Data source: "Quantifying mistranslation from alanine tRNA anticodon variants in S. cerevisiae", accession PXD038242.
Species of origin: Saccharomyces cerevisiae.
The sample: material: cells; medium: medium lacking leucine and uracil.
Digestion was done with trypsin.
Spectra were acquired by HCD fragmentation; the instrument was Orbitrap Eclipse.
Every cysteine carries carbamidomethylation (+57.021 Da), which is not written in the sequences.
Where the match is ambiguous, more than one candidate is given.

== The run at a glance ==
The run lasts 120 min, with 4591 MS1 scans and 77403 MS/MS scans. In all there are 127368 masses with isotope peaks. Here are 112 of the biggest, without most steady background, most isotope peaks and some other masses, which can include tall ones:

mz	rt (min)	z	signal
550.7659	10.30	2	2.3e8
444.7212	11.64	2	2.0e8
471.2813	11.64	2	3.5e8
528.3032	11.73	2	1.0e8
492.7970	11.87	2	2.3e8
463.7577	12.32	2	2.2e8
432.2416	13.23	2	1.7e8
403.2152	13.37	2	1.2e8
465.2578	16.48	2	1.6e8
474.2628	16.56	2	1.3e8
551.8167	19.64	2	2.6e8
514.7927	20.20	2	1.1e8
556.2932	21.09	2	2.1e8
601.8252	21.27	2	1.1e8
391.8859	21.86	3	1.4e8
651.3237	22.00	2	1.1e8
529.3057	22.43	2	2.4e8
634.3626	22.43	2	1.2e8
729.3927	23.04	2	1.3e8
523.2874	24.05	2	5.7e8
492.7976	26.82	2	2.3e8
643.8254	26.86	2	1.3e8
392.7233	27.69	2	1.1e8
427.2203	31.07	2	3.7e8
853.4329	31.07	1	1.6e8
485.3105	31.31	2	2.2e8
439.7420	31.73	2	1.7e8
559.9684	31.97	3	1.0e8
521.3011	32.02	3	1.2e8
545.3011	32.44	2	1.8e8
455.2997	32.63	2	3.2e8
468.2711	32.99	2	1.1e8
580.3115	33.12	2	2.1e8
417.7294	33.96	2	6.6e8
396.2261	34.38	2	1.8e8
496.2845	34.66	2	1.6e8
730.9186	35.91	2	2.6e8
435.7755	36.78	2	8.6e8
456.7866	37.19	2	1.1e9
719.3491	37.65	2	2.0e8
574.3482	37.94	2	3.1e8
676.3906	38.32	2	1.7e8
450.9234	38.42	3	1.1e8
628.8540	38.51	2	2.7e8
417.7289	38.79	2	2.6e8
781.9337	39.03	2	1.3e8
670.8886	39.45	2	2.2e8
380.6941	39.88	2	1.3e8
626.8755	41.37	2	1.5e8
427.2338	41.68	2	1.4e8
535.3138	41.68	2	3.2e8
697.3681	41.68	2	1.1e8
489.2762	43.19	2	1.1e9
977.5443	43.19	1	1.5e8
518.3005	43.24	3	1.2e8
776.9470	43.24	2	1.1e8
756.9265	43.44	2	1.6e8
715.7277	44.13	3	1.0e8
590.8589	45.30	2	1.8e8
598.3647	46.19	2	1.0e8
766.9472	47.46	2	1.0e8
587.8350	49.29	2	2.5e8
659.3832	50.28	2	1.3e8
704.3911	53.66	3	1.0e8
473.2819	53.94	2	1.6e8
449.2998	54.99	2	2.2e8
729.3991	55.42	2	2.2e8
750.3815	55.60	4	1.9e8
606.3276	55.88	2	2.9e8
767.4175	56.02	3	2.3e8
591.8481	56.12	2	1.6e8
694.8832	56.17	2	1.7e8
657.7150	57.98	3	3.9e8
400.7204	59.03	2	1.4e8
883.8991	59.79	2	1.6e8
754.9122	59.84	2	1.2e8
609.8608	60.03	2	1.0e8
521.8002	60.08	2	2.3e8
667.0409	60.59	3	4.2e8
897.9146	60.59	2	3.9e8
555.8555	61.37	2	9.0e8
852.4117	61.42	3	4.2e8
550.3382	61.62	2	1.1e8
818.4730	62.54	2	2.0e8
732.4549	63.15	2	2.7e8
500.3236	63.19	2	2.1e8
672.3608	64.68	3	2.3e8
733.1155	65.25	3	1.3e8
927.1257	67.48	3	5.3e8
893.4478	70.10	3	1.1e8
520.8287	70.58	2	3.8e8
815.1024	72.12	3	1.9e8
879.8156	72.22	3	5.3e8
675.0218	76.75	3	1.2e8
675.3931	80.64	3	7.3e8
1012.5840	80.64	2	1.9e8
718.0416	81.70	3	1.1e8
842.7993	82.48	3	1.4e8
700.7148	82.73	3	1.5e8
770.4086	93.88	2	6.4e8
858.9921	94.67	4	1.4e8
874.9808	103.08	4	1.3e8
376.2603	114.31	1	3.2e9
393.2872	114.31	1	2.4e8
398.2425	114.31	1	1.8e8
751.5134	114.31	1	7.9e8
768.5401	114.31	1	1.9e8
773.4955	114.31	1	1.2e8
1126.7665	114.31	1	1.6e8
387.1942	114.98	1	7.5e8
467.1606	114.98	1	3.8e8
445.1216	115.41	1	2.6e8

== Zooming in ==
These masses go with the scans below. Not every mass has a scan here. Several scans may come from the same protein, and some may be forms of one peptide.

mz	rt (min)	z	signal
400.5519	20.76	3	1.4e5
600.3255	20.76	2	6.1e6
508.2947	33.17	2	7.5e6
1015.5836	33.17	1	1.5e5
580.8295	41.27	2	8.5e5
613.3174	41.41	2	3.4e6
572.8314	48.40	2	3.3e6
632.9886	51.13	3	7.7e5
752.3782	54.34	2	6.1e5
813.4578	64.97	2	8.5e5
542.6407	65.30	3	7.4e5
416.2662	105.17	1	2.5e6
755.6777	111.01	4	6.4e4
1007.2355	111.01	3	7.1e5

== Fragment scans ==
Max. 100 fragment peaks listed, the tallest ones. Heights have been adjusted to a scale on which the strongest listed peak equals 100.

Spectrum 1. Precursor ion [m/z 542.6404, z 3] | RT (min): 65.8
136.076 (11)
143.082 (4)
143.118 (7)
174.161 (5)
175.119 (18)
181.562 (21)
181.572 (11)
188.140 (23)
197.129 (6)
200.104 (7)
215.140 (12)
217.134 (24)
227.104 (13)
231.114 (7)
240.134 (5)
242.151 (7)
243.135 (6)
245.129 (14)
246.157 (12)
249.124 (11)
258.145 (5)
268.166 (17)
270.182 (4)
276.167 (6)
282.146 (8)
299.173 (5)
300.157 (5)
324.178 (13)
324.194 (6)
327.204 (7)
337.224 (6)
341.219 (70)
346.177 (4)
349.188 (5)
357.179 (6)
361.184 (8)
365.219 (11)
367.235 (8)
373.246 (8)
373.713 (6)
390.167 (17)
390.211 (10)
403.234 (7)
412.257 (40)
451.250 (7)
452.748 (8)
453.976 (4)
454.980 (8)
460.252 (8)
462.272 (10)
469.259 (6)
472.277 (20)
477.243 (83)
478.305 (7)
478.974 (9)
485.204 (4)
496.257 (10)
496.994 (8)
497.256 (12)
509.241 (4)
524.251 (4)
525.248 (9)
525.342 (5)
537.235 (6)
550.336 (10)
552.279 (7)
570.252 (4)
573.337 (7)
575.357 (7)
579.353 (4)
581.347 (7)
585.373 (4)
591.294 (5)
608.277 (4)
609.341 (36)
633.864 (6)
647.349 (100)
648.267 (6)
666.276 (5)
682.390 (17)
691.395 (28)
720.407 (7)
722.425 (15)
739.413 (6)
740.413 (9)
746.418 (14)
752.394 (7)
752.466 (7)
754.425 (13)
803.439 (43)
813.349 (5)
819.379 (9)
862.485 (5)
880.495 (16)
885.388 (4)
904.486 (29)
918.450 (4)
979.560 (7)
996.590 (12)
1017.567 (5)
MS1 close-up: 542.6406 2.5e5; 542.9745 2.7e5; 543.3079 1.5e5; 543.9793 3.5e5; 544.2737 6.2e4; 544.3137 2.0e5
Annotation:
K(ac) immonium	143.12
y1	175.12
internal LT-H2O	197.13
internal LT	215.14
a2	217.13
internal K[Acetyl]S-H2O	240.13
b2	245.13
internal K[Acetyl]S	258.15
internal PGI	268.17
internal VK[Acetyl]	270.18
y2	276.17
y5++	324.18
internal GVK[Acetyl]	327.20
internal PPPG	349.19
internal PPGI	365.22
y6++	373.71
y3	390.21
y8++	452.75
internal PPPGI	462.27
y4	477.24
internal PPGIL	478.31
b5	496.26
internal PPPGIL	575.36
internal PPGILT	579.35
a6	581.35
b6	609.34
y12-H2O++	633.86
y5	647.35
y13-H2O++	682.39
y13++	691.40
b7	722.43
y6	746.42
y7	803.44
b9-H2O	862.49
b9	880.50
y8	904.49
b10	979.56
y9	1017.57
Leading candidate: FPPPGILTGVK[Acetyl]SNTR [high, 99%]

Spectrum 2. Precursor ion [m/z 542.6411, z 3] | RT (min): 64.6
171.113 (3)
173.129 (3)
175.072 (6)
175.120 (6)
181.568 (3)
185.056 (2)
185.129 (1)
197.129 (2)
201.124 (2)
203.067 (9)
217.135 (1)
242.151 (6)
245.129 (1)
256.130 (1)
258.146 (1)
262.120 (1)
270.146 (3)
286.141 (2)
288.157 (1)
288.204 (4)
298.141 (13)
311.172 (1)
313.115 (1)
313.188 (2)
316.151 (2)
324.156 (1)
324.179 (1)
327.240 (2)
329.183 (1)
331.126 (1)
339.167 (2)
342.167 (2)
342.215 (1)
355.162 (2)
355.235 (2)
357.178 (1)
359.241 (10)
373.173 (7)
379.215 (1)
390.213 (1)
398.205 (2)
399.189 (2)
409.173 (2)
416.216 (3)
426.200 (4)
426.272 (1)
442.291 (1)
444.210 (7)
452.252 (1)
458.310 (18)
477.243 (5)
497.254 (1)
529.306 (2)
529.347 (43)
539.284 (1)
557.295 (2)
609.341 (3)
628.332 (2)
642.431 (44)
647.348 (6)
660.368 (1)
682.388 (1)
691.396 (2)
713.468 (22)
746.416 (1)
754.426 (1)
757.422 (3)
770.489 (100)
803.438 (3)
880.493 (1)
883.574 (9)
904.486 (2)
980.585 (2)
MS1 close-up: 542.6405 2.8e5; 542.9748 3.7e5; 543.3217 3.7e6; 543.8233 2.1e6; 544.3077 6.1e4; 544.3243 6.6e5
The same precursor as scan 1. The peaks in common include that scan's y3, y4, y5, y5++, y6, y7, y8 and y13++.
Annotation:
y1	175.12
a2	217.14
b2	245.13
y5++	324.18
y3	390.21
y4	477.24
b6	609.34
y5	647.35
y13-H2O++	682.39
y13++	691.40
y6	746.42
y7	803.44
b9	880.49
y8	904.49
Leading candidate: FPPPGILTGVK[Acetyl]SNTR [fairly high, 90%]
Likely also present: DSLGALAVAIR/2 at m/z 543.32, with b2 203.07, y2 288.20, b3 316.15, y3 359.24, b4 373.17, b5 444.21, y4 458.31, y5 529.35, b6 557.30, b7 628.33, y6 642.43, y7 713.47, y8 770.49, y9 883.57

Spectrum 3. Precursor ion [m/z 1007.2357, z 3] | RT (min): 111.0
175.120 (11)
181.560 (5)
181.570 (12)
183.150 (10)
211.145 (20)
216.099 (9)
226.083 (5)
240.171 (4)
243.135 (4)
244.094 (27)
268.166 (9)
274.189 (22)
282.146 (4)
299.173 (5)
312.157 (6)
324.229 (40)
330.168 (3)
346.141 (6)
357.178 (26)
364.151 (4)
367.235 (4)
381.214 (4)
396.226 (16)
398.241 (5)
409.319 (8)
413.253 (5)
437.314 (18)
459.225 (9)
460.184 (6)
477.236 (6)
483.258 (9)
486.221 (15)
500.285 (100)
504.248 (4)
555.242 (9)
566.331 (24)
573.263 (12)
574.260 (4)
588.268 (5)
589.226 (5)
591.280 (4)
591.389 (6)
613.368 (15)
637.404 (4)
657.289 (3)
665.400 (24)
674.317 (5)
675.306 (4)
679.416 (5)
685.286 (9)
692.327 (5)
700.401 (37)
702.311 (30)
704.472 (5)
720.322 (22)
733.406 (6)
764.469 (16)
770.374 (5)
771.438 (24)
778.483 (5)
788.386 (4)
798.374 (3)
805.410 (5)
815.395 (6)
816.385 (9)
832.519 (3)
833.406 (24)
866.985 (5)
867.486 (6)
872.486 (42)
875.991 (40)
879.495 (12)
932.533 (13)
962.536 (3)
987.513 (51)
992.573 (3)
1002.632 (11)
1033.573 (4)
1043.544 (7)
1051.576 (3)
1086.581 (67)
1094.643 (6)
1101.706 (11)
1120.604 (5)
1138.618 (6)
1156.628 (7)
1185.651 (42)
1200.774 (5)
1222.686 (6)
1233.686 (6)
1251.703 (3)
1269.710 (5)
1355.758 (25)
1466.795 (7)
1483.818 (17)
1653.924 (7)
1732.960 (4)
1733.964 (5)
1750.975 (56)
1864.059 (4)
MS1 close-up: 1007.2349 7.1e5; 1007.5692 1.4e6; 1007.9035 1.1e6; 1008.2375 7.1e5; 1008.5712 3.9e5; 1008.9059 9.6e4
Annotation:
y1	175.12
internal IP-CO	183.15
internal IP	211.15
a2	216.10
b2-H2O	226.08
internal EI	243.14
b2	244.09
internal LPG	268.17
y2	274.19
internal QK[Acetyl]	299.17
internal IES-H2O	312.16
internal IPL	324.23
internal IES	330.17
internal ESF-H2O	346.14
b3	357.18
internal ESF	364.15
internal PGIQ	396.23
internal QK[Acetyl]V	398.24
internal IPLL	437.31
internal IESF	477.24
y4-NH3	483.26
b4	486.22
y4	500.29
b5-H2O	555.24
internal PGIQK[Acetyl]	566.33
internal PLLLPG	591.39
y5	613.37
internal PGIQK[Acetyl]V	665.40
a6	692.33
y6	700.40
b6-H2O	702.31
b6	720.32
y13-H2O++	733.41
y7	771.44
a7	805.41
b7-H2O	815.40
b7-NH3	816.39
b7	833.41
y16-H2O++	866.99
y16-NH3++	867.49
y8	872.49
y16++	875.99
y17++	932.53
y9	987.51
b9	1043.54
y10	1086.58
b10-H2O	1138.62
b10	1156.63
y11	1185.65
b11-H2O	1251.70
b11	1269.71
y12	1355.76
y13-NH3	1466.80
y13	1483.82
y15	1653.92
y16-H2O	1732.96
y16-H2O 13C	1733.96
y16	1750.98
y17	1864.06
Leading candidate: NEIESFIPLLLPGIQK[Acetyl]VVDTASLPEVR [high, 99%]

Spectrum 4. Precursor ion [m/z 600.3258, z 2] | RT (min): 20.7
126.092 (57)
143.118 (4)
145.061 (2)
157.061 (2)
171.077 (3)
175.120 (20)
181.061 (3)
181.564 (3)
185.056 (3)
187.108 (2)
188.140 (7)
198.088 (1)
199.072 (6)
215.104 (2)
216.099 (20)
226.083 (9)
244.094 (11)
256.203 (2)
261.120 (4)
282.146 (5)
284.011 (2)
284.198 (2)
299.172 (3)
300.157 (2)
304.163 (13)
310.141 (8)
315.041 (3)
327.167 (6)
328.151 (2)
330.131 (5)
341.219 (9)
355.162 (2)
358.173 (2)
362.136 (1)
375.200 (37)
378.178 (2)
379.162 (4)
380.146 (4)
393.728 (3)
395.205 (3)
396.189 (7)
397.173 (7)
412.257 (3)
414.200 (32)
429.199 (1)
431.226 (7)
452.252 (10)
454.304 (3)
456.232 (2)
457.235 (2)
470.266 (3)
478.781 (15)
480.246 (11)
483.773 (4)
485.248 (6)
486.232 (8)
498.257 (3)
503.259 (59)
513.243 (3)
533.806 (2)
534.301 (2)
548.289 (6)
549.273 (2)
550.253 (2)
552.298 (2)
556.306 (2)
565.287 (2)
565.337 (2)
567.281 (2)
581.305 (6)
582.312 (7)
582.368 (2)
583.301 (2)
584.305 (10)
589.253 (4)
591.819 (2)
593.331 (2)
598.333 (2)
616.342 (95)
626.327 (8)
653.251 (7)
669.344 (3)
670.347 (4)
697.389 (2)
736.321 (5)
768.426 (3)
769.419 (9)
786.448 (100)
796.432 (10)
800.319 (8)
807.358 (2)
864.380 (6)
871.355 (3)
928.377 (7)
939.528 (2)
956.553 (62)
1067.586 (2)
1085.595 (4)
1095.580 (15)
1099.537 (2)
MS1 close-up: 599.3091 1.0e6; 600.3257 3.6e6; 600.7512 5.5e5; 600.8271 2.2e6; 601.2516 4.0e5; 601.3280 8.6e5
Annotation:
K(ac)-NH3 immonium	126.09
K(ac) immonium	143.12
y1	175.12
a2	216.10
b2-H2O	226.08
b2	244.09
internal K[Acetyl]L-CO	256.20
internal EK[Acetyl]-H2O	282.15
internal K[Acetyl]L	284.20
internal EK[Acetyl]	300.16
y2	304.16
internal K[Acetyl]K[Acetyl]	341.22
y3-NH3	358.17
y3	375.20
y6++	393.73
b3-H2O	396.19
b3-NH3	397.17
internal K[Acetyl]LQ	412.26
b3	414.20
internal K[Acetyl]K[Acetyl]L	454.30
y7-NH3++	470.27
y7++	478.78
y4-H2O	485.25
y4-NH3	486.23
y4	503.26
y8-H2O++	534.30
a4	556.31
b4-NH3	567.28
b4	584.31
y5-H2O	598.33
y5	616.34
b5	697.39
y6-NH3	769.42
y6	786.45
y7-NH3	939.53
y7	956.55
y8-H2O	1067.59
y8	1085.60
Leading candidate: NEK[Acetyl]K[Acetyl]LQAER [fairly high, 90%]

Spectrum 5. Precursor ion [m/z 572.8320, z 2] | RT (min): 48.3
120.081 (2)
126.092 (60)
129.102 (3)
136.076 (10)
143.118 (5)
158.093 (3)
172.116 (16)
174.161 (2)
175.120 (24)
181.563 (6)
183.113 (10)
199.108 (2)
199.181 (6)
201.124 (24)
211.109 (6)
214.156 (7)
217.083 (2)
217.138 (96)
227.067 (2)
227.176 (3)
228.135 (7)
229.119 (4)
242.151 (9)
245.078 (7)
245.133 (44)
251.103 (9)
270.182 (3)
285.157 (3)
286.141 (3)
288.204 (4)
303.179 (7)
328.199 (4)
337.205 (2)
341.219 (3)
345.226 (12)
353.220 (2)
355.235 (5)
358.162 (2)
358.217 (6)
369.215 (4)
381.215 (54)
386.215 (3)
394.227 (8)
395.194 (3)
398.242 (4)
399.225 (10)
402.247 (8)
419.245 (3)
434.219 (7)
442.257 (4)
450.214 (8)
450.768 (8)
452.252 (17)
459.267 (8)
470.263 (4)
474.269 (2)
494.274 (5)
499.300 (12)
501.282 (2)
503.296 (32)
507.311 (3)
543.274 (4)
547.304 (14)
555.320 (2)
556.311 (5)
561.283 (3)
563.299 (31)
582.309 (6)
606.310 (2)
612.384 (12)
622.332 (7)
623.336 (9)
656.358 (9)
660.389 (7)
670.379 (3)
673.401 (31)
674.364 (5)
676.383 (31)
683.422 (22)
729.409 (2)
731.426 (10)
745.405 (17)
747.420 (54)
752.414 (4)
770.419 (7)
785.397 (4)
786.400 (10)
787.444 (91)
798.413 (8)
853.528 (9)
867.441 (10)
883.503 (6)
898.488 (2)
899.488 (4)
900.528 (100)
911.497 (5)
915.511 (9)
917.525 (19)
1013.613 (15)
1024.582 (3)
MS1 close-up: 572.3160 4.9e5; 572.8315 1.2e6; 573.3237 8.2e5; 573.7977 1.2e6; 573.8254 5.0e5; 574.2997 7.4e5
Annotation:
K(ac)-NH3 immonium	126.09
K(ac) immonium	143.12
y1-NH3	158.09
y1	175.12
internal LL-CO	199.18
a2	217.14
internal LL	227.18
internal LN	228.14
b2	245.13
internal NK[Acetyl]	285.16
y2	288.20
y5-H2O++	328.20
y5++	337.21
internal LLN	341.22
b3	358.22
y6++	394.23
internal LNK[Acetyl]	398.24
y3	402.25
y7-NH3++	442.26
y7++	450.77
y4	503.30
y8++	507.31
y5	673.40
y6-NH3	770.42
y6	787.44
y7-NH3	883.50
y7	900.53
y8	1013.61
Leading candidate: MLLNK[Acetyl]TNLR [high, 99%]

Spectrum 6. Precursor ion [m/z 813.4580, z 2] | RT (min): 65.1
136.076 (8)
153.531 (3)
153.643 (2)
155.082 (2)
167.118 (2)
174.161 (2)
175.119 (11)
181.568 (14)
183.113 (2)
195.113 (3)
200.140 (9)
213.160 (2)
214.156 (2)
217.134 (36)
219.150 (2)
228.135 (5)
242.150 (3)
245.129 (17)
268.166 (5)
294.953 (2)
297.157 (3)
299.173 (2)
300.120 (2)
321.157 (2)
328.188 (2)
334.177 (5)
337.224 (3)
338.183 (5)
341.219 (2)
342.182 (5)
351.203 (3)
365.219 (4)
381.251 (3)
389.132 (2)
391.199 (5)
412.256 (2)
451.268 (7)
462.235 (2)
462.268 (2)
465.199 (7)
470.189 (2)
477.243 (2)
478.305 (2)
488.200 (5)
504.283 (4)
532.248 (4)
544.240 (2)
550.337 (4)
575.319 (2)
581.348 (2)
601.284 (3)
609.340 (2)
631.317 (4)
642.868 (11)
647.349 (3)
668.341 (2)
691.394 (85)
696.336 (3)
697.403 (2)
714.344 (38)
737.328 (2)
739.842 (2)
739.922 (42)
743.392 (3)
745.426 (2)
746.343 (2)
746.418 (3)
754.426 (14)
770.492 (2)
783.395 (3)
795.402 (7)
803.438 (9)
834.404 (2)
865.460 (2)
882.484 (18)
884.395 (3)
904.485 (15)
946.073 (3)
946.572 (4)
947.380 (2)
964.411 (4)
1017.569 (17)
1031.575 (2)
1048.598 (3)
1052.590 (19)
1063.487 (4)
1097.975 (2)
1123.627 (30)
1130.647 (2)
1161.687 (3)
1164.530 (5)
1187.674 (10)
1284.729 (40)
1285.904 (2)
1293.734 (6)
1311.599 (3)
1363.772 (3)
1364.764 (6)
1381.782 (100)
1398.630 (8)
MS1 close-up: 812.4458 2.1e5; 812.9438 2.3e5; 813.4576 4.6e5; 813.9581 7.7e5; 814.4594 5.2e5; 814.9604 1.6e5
The same neutral mass as scan 2, at another charge and at about the same time. Recurring here: scan 2's b6, y1, y4, y5, y6, y7, y8 and y13++.
Annotation:
internal PG	155.08
internal PP-CO	167.12
y1	175.12
internal PP	195.11
a2	217.13
b2	245.13
internal PGI	268.17
b3	342.18
internal PPGI	365.22
internal PGIL	381.25
internal PPPGI	462.27
y4	477.24
internal PPGIL	478.31
a6	581.35
b6	609.34
y12++	642.87
y5	647.35
y13++	691.39
y14++	739.92
y6	746.42
y7	803.44
y8	904.49
y9	1017.57
y10	1130.65
y11	1187.67
y12	1284.73
y13-H2O	1363.77
y13-NH3	1364.76
y13	1381.78
Leading candidate: FPPPGILTGVK[Acetyl]SNTR [high, 99%]

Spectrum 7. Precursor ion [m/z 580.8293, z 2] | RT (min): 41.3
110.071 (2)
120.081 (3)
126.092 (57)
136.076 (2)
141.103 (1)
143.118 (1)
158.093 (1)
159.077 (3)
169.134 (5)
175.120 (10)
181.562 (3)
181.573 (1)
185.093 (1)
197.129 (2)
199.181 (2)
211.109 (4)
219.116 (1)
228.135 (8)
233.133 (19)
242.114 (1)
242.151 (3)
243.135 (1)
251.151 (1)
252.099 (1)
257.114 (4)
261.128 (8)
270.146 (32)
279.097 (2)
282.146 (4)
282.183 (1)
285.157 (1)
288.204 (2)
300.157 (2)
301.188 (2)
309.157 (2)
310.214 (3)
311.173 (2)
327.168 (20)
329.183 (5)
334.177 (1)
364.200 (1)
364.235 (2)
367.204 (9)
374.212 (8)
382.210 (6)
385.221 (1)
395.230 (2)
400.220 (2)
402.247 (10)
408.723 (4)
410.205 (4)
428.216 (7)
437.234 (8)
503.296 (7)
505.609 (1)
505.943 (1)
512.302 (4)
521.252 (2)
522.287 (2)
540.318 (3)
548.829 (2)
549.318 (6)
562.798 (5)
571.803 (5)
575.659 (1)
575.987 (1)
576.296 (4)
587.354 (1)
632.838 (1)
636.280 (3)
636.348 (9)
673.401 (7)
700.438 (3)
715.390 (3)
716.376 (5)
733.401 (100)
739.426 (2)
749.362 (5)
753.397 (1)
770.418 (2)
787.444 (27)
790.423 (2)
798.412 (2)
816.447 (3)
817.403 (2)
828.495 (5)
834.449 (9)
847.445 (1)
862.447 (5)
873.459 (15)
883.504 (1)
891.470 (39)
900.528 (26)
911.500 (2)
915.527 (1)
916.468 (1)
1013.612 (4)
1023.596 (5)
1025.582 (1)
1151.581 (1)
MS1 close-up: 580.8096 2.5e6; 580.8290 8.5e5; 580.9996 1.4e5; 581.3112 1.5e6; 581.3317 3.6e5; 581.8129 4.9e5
Against scan 5, the neutral mass is about 15.99 Da heavier. Shared peaks include that scan's y1, y2, y3, y4, y5, y6, y7 and y8. Moved by the same mass: scan 5's b2 to 261.13, b3 to 374.21.
Annotation:
K(ac)-NH3 immonium	126.09
K(ac) immonium	143.12
y1-NH3	158.09
y1	175.12
b2-CH4SO	197.13
a2	233.13
b2	261.13
y2	288.20
b3-CH4SO	310.21
internal TNL-H2O	311.17
internal TNL	329.18
b3	374.21
y3-NH3	385.22
y3	402.25
b7++	437.23
y4	503.30
parent-CH4SO++	548.83
y5	673.40
y6-NH3	770.42
y6	787.44
b7	873.46
y7-NH3	883.50
y7	900.53
y8	1013.61
Leading candidate: M[Oxidation]LLNK[Acetyl]TNLR [high, 99%]

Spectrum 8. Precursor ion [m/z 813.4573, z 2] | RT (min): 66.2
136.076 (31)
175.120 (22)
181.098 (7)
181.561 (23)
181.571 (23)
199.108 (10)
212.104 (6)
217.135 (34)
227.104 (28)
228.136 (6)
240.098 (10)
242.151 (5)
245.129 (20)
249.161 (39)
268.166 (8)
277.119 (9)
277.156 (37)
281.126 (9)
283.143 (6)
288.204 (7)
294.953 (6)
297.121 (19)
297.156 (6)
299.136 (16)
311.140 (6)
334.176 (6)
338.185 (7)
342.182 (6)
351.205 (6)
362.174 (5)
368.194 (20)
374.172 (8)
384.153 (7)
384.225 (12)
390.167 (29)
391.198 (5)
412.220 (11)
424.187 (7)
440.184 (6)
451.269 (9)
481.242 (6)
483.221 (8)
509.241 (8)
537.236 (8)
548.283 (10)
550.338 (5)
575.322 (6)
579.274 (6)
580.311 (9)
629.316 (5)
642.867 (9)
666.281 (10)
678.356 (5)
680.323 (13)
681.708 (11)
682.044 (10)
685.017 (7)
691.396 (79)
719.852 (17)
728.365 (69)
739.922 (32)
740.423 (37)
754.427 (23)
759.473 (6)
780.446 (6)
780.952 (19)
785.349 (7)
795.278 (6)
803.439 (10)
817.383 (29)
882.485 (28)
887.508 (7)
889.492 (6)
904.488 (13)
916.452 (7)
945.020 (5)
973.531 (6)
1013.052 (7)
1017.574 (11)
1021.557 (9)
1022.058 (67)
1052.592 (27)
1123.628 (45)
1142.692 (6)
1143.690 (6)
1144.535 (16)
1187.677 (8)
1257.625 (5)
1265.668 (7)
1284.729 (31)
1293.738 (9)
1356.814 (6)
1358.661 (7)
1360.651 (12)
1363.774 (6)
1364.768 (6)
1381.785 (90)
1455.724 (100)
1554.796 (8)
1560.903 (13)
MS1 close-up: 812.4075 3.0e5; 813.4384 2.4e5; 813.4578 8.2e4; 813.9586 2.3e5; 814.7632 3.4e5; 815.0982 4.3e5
Same neutral mass as scan 1, at another charge and at about the same time. Recurring here: scan 1's b2, y1, y7, y8, y9 and y13++.
Annotation:
y1	175.12
a2	217.14
b2	245.13
internal PGI	268.17
b3	342.18
y12++	642.87
y13++	691.40
y14++	739.92
y14++ 13C	740.42
y7	803.44
y8	904.49
y9	1017.57
y11	1187.68
y12	1284.73
y13-H2O	1363.77
y13-NH3	1364.77
y13	1381.79
Leading candidate: FPPPGILTGVK[Acetyl]SNTR [high, 99%]

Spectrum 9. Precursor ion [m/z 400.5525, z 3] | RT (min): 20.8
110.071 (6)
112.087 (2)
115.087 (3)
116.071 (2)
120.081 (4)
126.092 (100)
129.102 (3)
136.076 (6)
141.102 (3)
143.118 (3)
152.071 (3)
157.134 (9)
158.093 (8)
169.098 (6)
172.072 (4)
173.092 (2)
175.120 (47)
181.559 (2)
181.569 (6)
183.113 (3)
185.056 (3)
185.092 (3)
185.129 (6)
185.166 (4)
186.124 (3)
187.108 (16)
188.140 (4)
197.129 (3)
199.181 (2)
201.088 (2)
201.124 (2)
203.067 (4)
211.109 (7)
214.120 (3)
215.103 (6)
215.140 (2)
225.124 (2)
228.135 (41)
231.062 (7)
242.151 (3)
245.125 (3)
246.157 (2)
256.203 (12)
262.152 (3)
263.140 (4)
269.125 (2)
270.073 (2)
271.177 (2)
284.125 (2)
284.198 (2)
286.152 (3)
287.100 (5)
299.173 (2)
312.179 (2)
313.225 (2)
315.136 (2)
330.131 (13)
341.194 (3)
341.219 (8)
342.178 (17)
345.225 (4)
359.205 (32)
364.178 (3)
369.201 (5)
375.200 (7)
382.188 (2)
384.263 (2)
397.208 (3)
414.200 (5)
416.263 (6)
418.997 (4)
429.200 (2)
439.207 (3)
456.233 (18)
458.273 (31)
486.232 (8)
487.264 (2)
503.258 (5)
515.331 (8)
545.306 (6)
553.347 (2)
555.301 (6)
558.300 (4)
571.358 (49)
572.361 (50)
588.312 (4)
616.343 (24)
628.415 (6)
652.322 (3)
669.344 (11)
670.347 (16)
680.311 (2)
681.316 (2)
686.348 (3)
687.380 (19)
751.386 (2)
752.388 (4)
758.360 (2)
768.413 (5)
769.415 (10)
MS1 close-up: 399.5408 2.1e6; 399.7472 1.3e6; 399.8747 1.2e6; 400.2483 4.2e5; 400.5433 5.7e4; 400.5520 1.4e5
Annotation:
R-NH3 immonium	112.09
K(ac)-NH3 immonium	126.09
K(ac) immonium	143.12
y1-NH3	158.09
y1	175.12
y2-H2O	286.15
y3	375.20
b3	414.20
y4-NH3	486.23
y4	503.26
y5	616.34
y6-NH3	769.42
Leading candidate: NEK[Acetyl]K[Acetyl]LQAER [very low, 35%]

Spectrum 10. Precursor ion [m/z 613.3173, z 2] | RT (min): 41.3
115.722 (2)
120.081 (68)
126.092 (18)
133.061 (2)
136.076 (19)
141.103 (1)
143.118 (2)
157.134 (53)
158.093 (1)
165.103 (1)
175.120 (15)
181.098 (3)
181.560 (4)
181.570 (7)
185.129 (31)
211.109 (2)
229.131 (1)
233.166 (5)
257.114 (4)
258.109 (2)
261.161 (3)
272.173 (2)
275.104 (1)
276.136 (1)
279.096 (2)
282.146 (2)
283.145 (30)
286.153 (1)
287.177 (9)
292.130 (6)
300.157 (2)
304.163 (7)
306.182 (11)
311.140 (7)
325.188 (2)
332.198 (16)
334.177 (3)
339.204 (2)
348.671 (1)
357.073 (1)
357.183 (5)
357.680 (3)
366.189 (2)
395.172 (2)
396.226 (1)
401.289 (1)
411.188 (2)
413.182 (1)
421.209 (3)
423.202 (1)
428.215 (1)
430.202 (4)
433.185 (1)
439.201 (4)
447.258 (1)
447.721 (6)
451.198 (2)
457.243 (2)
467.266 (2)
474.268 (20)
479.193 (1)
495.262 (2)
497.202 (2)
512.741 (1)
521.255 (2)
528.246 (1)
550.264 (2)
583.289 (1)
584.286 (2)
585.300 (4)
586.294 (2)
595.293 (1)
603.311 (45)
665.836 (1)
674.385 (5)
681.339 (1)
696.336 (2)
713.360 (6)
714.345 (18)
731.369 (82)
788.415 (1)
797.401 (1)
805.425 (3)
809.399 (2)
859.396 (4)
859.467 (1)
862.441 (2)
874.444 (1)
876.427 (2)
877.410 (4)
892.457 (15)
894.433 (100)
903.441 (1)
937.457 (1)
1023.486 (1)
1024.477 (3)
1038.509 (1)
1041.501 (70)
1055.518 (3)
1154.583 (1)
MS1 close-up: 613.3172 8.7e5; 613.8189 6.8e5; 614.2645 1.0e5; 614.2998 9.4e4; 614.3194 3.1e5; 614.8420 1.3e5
Annotation:
F immonium	120.08
K(ac)-NH3 immonium	126.09
Y immonium	136.08
K(ac) immonium	143.12
a2	157.13
y1-NH3	158.09
y1	175.12
b2	185.13
internal LF-CO	233.17
internal QE	258.11
internal LF	261.16
internal EK[Acetyl]-H2O	282.15
internal FY-CO	283.15
y2-H2O	286.15
internal YQ	292.13
internal EK[Acetyl]	300.16
y2	304.16
internal FY	311.14
b3	332.20
y5-H2O++	357.18
y5-NH3++	357.68
y5++	366.19
internal QEK[Acetyl]	428.22
internal FYQ	439.20
y6++	447.72
y3-NH3	457.24
a4	467.27
y3	474.27
b4	495.26
y7-NH3++	512.74
y7++	521.26
y4-H2O	585.30
y4	603.31
y5-H2O	713.36
y5-NH3	714.35
y5	731.37
y6-H2O	876.43
y6-NH3	877.41
y6	894.43
y7-H2O	1023.49
y7-NH3	1024.48
y7	1041.50
y8	1154.58
Leading candidate: ALFYQEK[Acetyl]ER [high, 99%]

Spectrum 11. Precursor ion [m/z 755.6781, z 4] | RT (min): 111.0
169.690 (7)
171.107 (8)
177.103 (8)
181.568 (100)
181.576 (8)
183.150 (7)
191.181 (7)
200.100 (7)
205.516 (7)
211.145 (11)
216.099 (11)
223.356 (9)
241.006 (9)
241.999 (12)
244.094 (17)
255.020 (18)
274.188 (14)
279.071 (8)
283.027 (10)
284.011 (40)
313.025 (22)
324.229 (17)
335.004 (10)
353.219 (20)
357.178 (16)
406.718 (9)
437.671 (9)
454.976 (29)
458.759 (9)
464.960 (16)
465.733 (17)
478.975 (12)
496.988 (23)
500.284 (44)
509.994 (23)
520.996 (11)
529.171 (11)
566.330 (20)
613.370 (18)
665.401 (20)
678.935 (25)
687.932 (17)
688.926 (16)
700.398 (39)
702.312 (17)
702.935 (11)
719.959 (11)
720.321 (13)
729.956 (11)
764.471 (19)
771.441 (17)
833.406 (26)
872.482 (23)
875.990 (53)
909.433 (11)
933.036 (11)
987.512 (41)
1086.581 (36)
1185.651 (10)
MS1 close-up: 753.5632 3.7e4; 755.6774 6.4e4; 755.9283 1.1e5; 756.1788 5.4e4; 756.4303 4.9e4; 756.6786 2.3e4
The same neutral mass as scan 3, in a different charge state and at about the same time. The peaks in common include that scan's y5, y6, y7, y8, y9, y10, y11 and y16++.
Annotation:
a2	216.10
b2	244.09
y2	274.19
internal IPL	324.23
b3	357.18
y4	500.28
internal PGIQK[Acetyl]	566.33
y5	613.37
internal PGIQK[Acetyl]V	665.40
y6	700.40
b6-H2O	702.31
b6	720.32
y7	771.44
b7	833.41
y8	872.48
y16++	875.99
y9	987.51
y10	1086.58
y11	1185.65
Leading candidate: NEIESFIPLLLPGIQK[Acetyl]VVDTASLPEVR [high, 99%]

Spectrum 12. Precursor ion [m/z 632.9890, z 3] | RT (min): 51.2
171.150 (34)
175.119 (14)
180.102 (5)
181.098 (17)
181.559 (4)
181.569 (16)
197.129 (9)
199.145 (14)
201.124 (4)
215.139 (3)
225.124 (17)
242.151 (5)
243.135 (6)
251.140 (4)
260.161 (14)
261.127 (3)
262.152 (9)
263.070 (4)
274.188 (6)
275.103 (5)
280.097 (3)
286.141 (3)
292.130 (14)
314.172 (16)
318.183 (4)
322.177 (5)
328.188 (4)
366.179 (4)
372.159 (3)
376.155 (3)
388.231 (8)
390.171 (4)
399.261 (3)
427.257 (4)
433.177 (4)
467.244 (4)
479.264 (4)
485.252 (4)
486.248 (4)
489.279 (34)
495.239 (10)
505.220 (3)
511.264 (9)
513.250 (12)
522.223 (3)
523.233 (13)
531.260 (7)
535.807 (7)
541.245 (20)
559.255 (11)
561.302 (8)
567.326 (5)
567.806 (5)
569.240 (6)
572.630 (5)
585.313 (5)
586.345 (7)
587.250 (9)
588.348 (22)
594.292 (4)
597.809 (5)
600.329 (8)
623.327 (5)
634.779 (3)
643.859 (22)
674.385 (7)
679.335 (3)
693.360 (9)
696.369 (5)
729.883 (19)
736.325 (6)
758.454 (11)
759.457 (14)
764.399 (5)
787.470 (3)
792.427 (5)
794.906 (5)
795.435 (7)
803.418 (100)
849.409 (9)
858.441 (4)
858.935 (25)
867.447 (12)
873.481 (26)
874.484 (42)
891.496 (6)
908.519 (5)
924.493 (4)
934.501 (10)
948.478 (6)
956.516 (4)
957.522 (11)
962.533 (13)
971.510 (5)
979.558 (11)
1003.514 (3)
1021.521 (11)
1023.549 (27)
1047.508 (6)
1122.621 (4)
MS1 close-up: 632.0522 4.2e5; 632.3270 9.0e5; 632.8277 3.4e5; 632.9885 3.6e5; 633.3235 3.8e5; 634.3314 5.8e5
Annotation:
y1	175.12
y2	262.15
b2-NH3	275.10
b2	292.13
b7-NH3++	433.18
y4	561.30
y9++	586.35
y10++	643.86
y5	674.39
y12++	729.88
y6	787.47
y13-NH3++	794.91
y13++	803.42
y14-H2O++	858.44
y14-NH3++	858.94
y14++	867.45
Leading candidate: YQFGDDREVLLK[Acetyl]ESR [high, 99%]

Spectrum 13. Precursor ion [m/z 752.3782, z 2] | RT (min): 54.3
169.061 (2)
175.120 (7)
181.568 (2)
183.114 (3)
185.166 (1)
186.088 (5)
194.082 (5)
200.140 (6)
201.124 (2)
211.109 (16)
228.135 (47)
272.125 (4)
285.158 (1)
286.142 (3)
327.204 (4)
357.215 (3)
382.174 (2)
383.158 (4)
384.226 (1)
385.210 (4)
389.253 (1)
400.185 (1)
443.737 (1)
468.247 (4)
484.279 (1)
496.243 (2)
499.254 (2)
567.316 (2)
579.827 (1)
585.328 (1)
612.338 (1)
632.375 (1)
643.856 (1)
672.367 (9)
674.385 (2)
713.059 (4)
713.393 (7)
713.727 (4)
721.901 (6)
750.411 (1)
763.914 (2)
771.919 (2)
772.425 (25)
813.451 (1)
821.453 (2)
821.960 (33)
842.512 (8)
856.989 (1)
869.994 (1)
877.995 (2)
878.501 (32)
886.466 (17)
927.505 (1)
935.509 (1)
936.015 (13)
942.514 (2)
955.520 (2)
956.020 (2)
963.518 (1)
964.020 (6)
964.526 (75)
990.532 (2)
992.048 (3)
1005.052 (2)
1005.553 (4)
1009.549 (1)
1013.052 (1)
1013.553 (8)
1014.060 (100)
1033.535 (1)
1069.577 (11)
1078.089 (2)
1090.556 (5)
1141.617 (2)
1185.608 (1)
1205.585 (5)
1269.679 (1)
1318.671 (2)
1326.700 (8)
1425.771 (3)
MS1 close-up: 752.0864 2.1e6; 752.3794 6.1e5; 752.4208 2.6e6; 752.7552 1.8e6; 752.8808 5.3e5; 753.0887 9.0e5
Annotation:
b2-NH3	169.06
y1	175.12
b2	186.09
y3	389.25
y7++	443.74
y5	674.39
y7	886.47
y8	1033.54
y9	1090.56
y10	1205.59
y11	1318.67
Leading candidate: GQLDGFPDK[Acetyl]DTLR [fairly high, 90%]

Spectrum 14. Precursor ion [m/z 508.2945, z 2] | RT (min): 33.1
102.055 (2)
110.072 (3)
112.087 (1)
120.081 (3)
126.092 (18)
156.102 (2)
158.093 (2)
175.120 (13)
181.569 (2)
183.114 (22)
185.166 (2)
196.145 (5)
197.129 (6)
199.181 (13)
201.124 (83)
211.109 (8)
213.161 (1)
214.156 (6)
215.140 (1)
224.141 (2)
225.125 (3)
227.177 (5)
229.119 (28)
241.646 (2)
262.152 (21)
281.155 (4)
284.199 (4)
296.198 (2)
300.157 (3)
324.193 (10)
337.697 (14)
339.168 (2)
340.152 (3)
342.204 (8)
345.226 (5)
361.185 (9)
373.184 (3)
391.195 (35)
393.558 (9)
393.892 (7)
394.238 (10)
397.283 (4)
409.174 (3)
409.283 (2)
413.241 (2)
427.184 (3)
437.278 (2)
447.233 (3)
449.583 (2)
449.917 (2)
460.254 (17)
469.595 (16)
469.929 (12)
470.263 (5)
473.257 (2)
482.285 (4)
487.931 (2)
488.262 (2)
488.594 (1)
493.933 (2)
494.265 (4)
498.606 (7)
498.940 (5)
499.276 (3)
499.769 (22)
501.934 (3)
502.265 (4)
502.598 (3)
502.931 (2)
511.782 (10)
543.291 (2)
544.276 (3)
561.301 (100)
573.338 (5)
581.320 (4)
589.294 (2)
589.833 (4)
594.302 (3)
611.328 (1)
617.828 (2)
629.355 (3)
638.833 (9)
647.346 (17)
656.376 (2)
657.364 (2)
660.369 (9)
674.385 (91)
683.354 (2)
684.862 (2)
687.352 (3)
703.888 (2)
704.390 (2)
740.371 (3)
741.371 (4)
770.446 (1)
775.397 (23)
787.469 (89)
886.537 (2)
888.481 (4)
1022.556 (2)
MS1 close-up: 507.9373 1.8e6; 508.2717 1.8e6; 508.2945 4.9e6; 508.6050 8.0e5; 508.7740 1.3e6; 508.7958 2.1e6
Relative to scan 12, this peptide measures about 881.37 Da lighter. The peaks in common include that scan's y1, y2, y4, y5 and y6.
Annotation:
a1	102.06
R-NH3 immonium	112.09
K(ac)-NH3 immonium	126.09
y1-NH3	158.09
y1	175.12
internal VL-CO	185.17
internal LL-CO	199.18
a2	201.12
b2-H2O	211.11
internal VL	213.16
internal LL	227.18
b2	229.12
y2	262.15
y4++	281.16
internal LK[Acetyl]	284.20
internal K[Acetyl]E	300.16
b3-H2O	324.19
y5++	337.70
b3	342.20
y3-H2O	373.18
y3	391.20
y6++	394.24
internal LLK[Acetyl]	397.28
internal LK[Acetyl]E	413.24
b4-H2O	437.28
y4-H2O	543.29
y4-NH3	544.28
y4	561.30
y5-H2O	656.38
y5-NH3	657.36
y5	674.39
y6-NH3	770.45
y6	787.47
y7	886.54
Leading candidate: EVLLK[Acetyl]ESR [high, 99%]

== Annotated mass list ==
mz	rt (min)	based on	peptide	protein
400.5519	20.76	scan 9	NEK[Acetyl]K[Acetyl]LQAER (only a guess)	NEW1, if the peptide is right
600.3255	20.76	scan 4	NEK[Acetyl]K[Acetyl]LQAER	NEW1
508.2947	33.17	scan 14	EVLLK[Acetyl]ESR	NEW1
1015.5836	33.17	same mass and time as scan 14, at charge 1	EVLLK[Acetyl]ESR	NEW1
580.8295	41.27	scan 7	M[Oxidation]LLNK[Acetyl]TNLR	NEW1
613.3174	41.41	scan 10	ALFYQEK[Acetyl]ER	NEW1
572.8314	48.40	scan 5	MLLNK[Acetyl]TNLR	NEW1
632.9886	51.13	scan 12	YQFGDDREVLLK[Acetyl]ESR	NEW1
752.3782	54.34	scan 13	GQLDGFPDK[Acetyl]DTLR	NEW1
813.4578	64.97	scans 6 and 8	FPPPGILTGVK[Acetyl]SNTR	NEW1
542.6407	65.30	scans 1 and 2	FPPPGILTGVK[Acetyl]SNTR	NEW1
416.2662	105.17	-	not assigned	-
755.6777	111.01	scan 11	NEIESFIPLLLPGIQK[Acetyl]VVDTASLPEVR	NEW1
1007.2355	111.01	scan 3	NEIESFIPLLLPGIQK[Acetyl]VVDTASLPEVR	NEW1

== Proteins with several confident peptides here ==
- Scans 1, 2, 3, 4, 5, 6, 7, 8, 10, 11, 12, 13 and 14: 8 peptides of [NU+] prion formation protein 1 (NEW1, Q08972). These scans cover residues 422-448, 555-563, 585-593, 620-632, 795-809, 905-919 and 1162-1170 of its 1196 residues. Scan 9 may belong here too.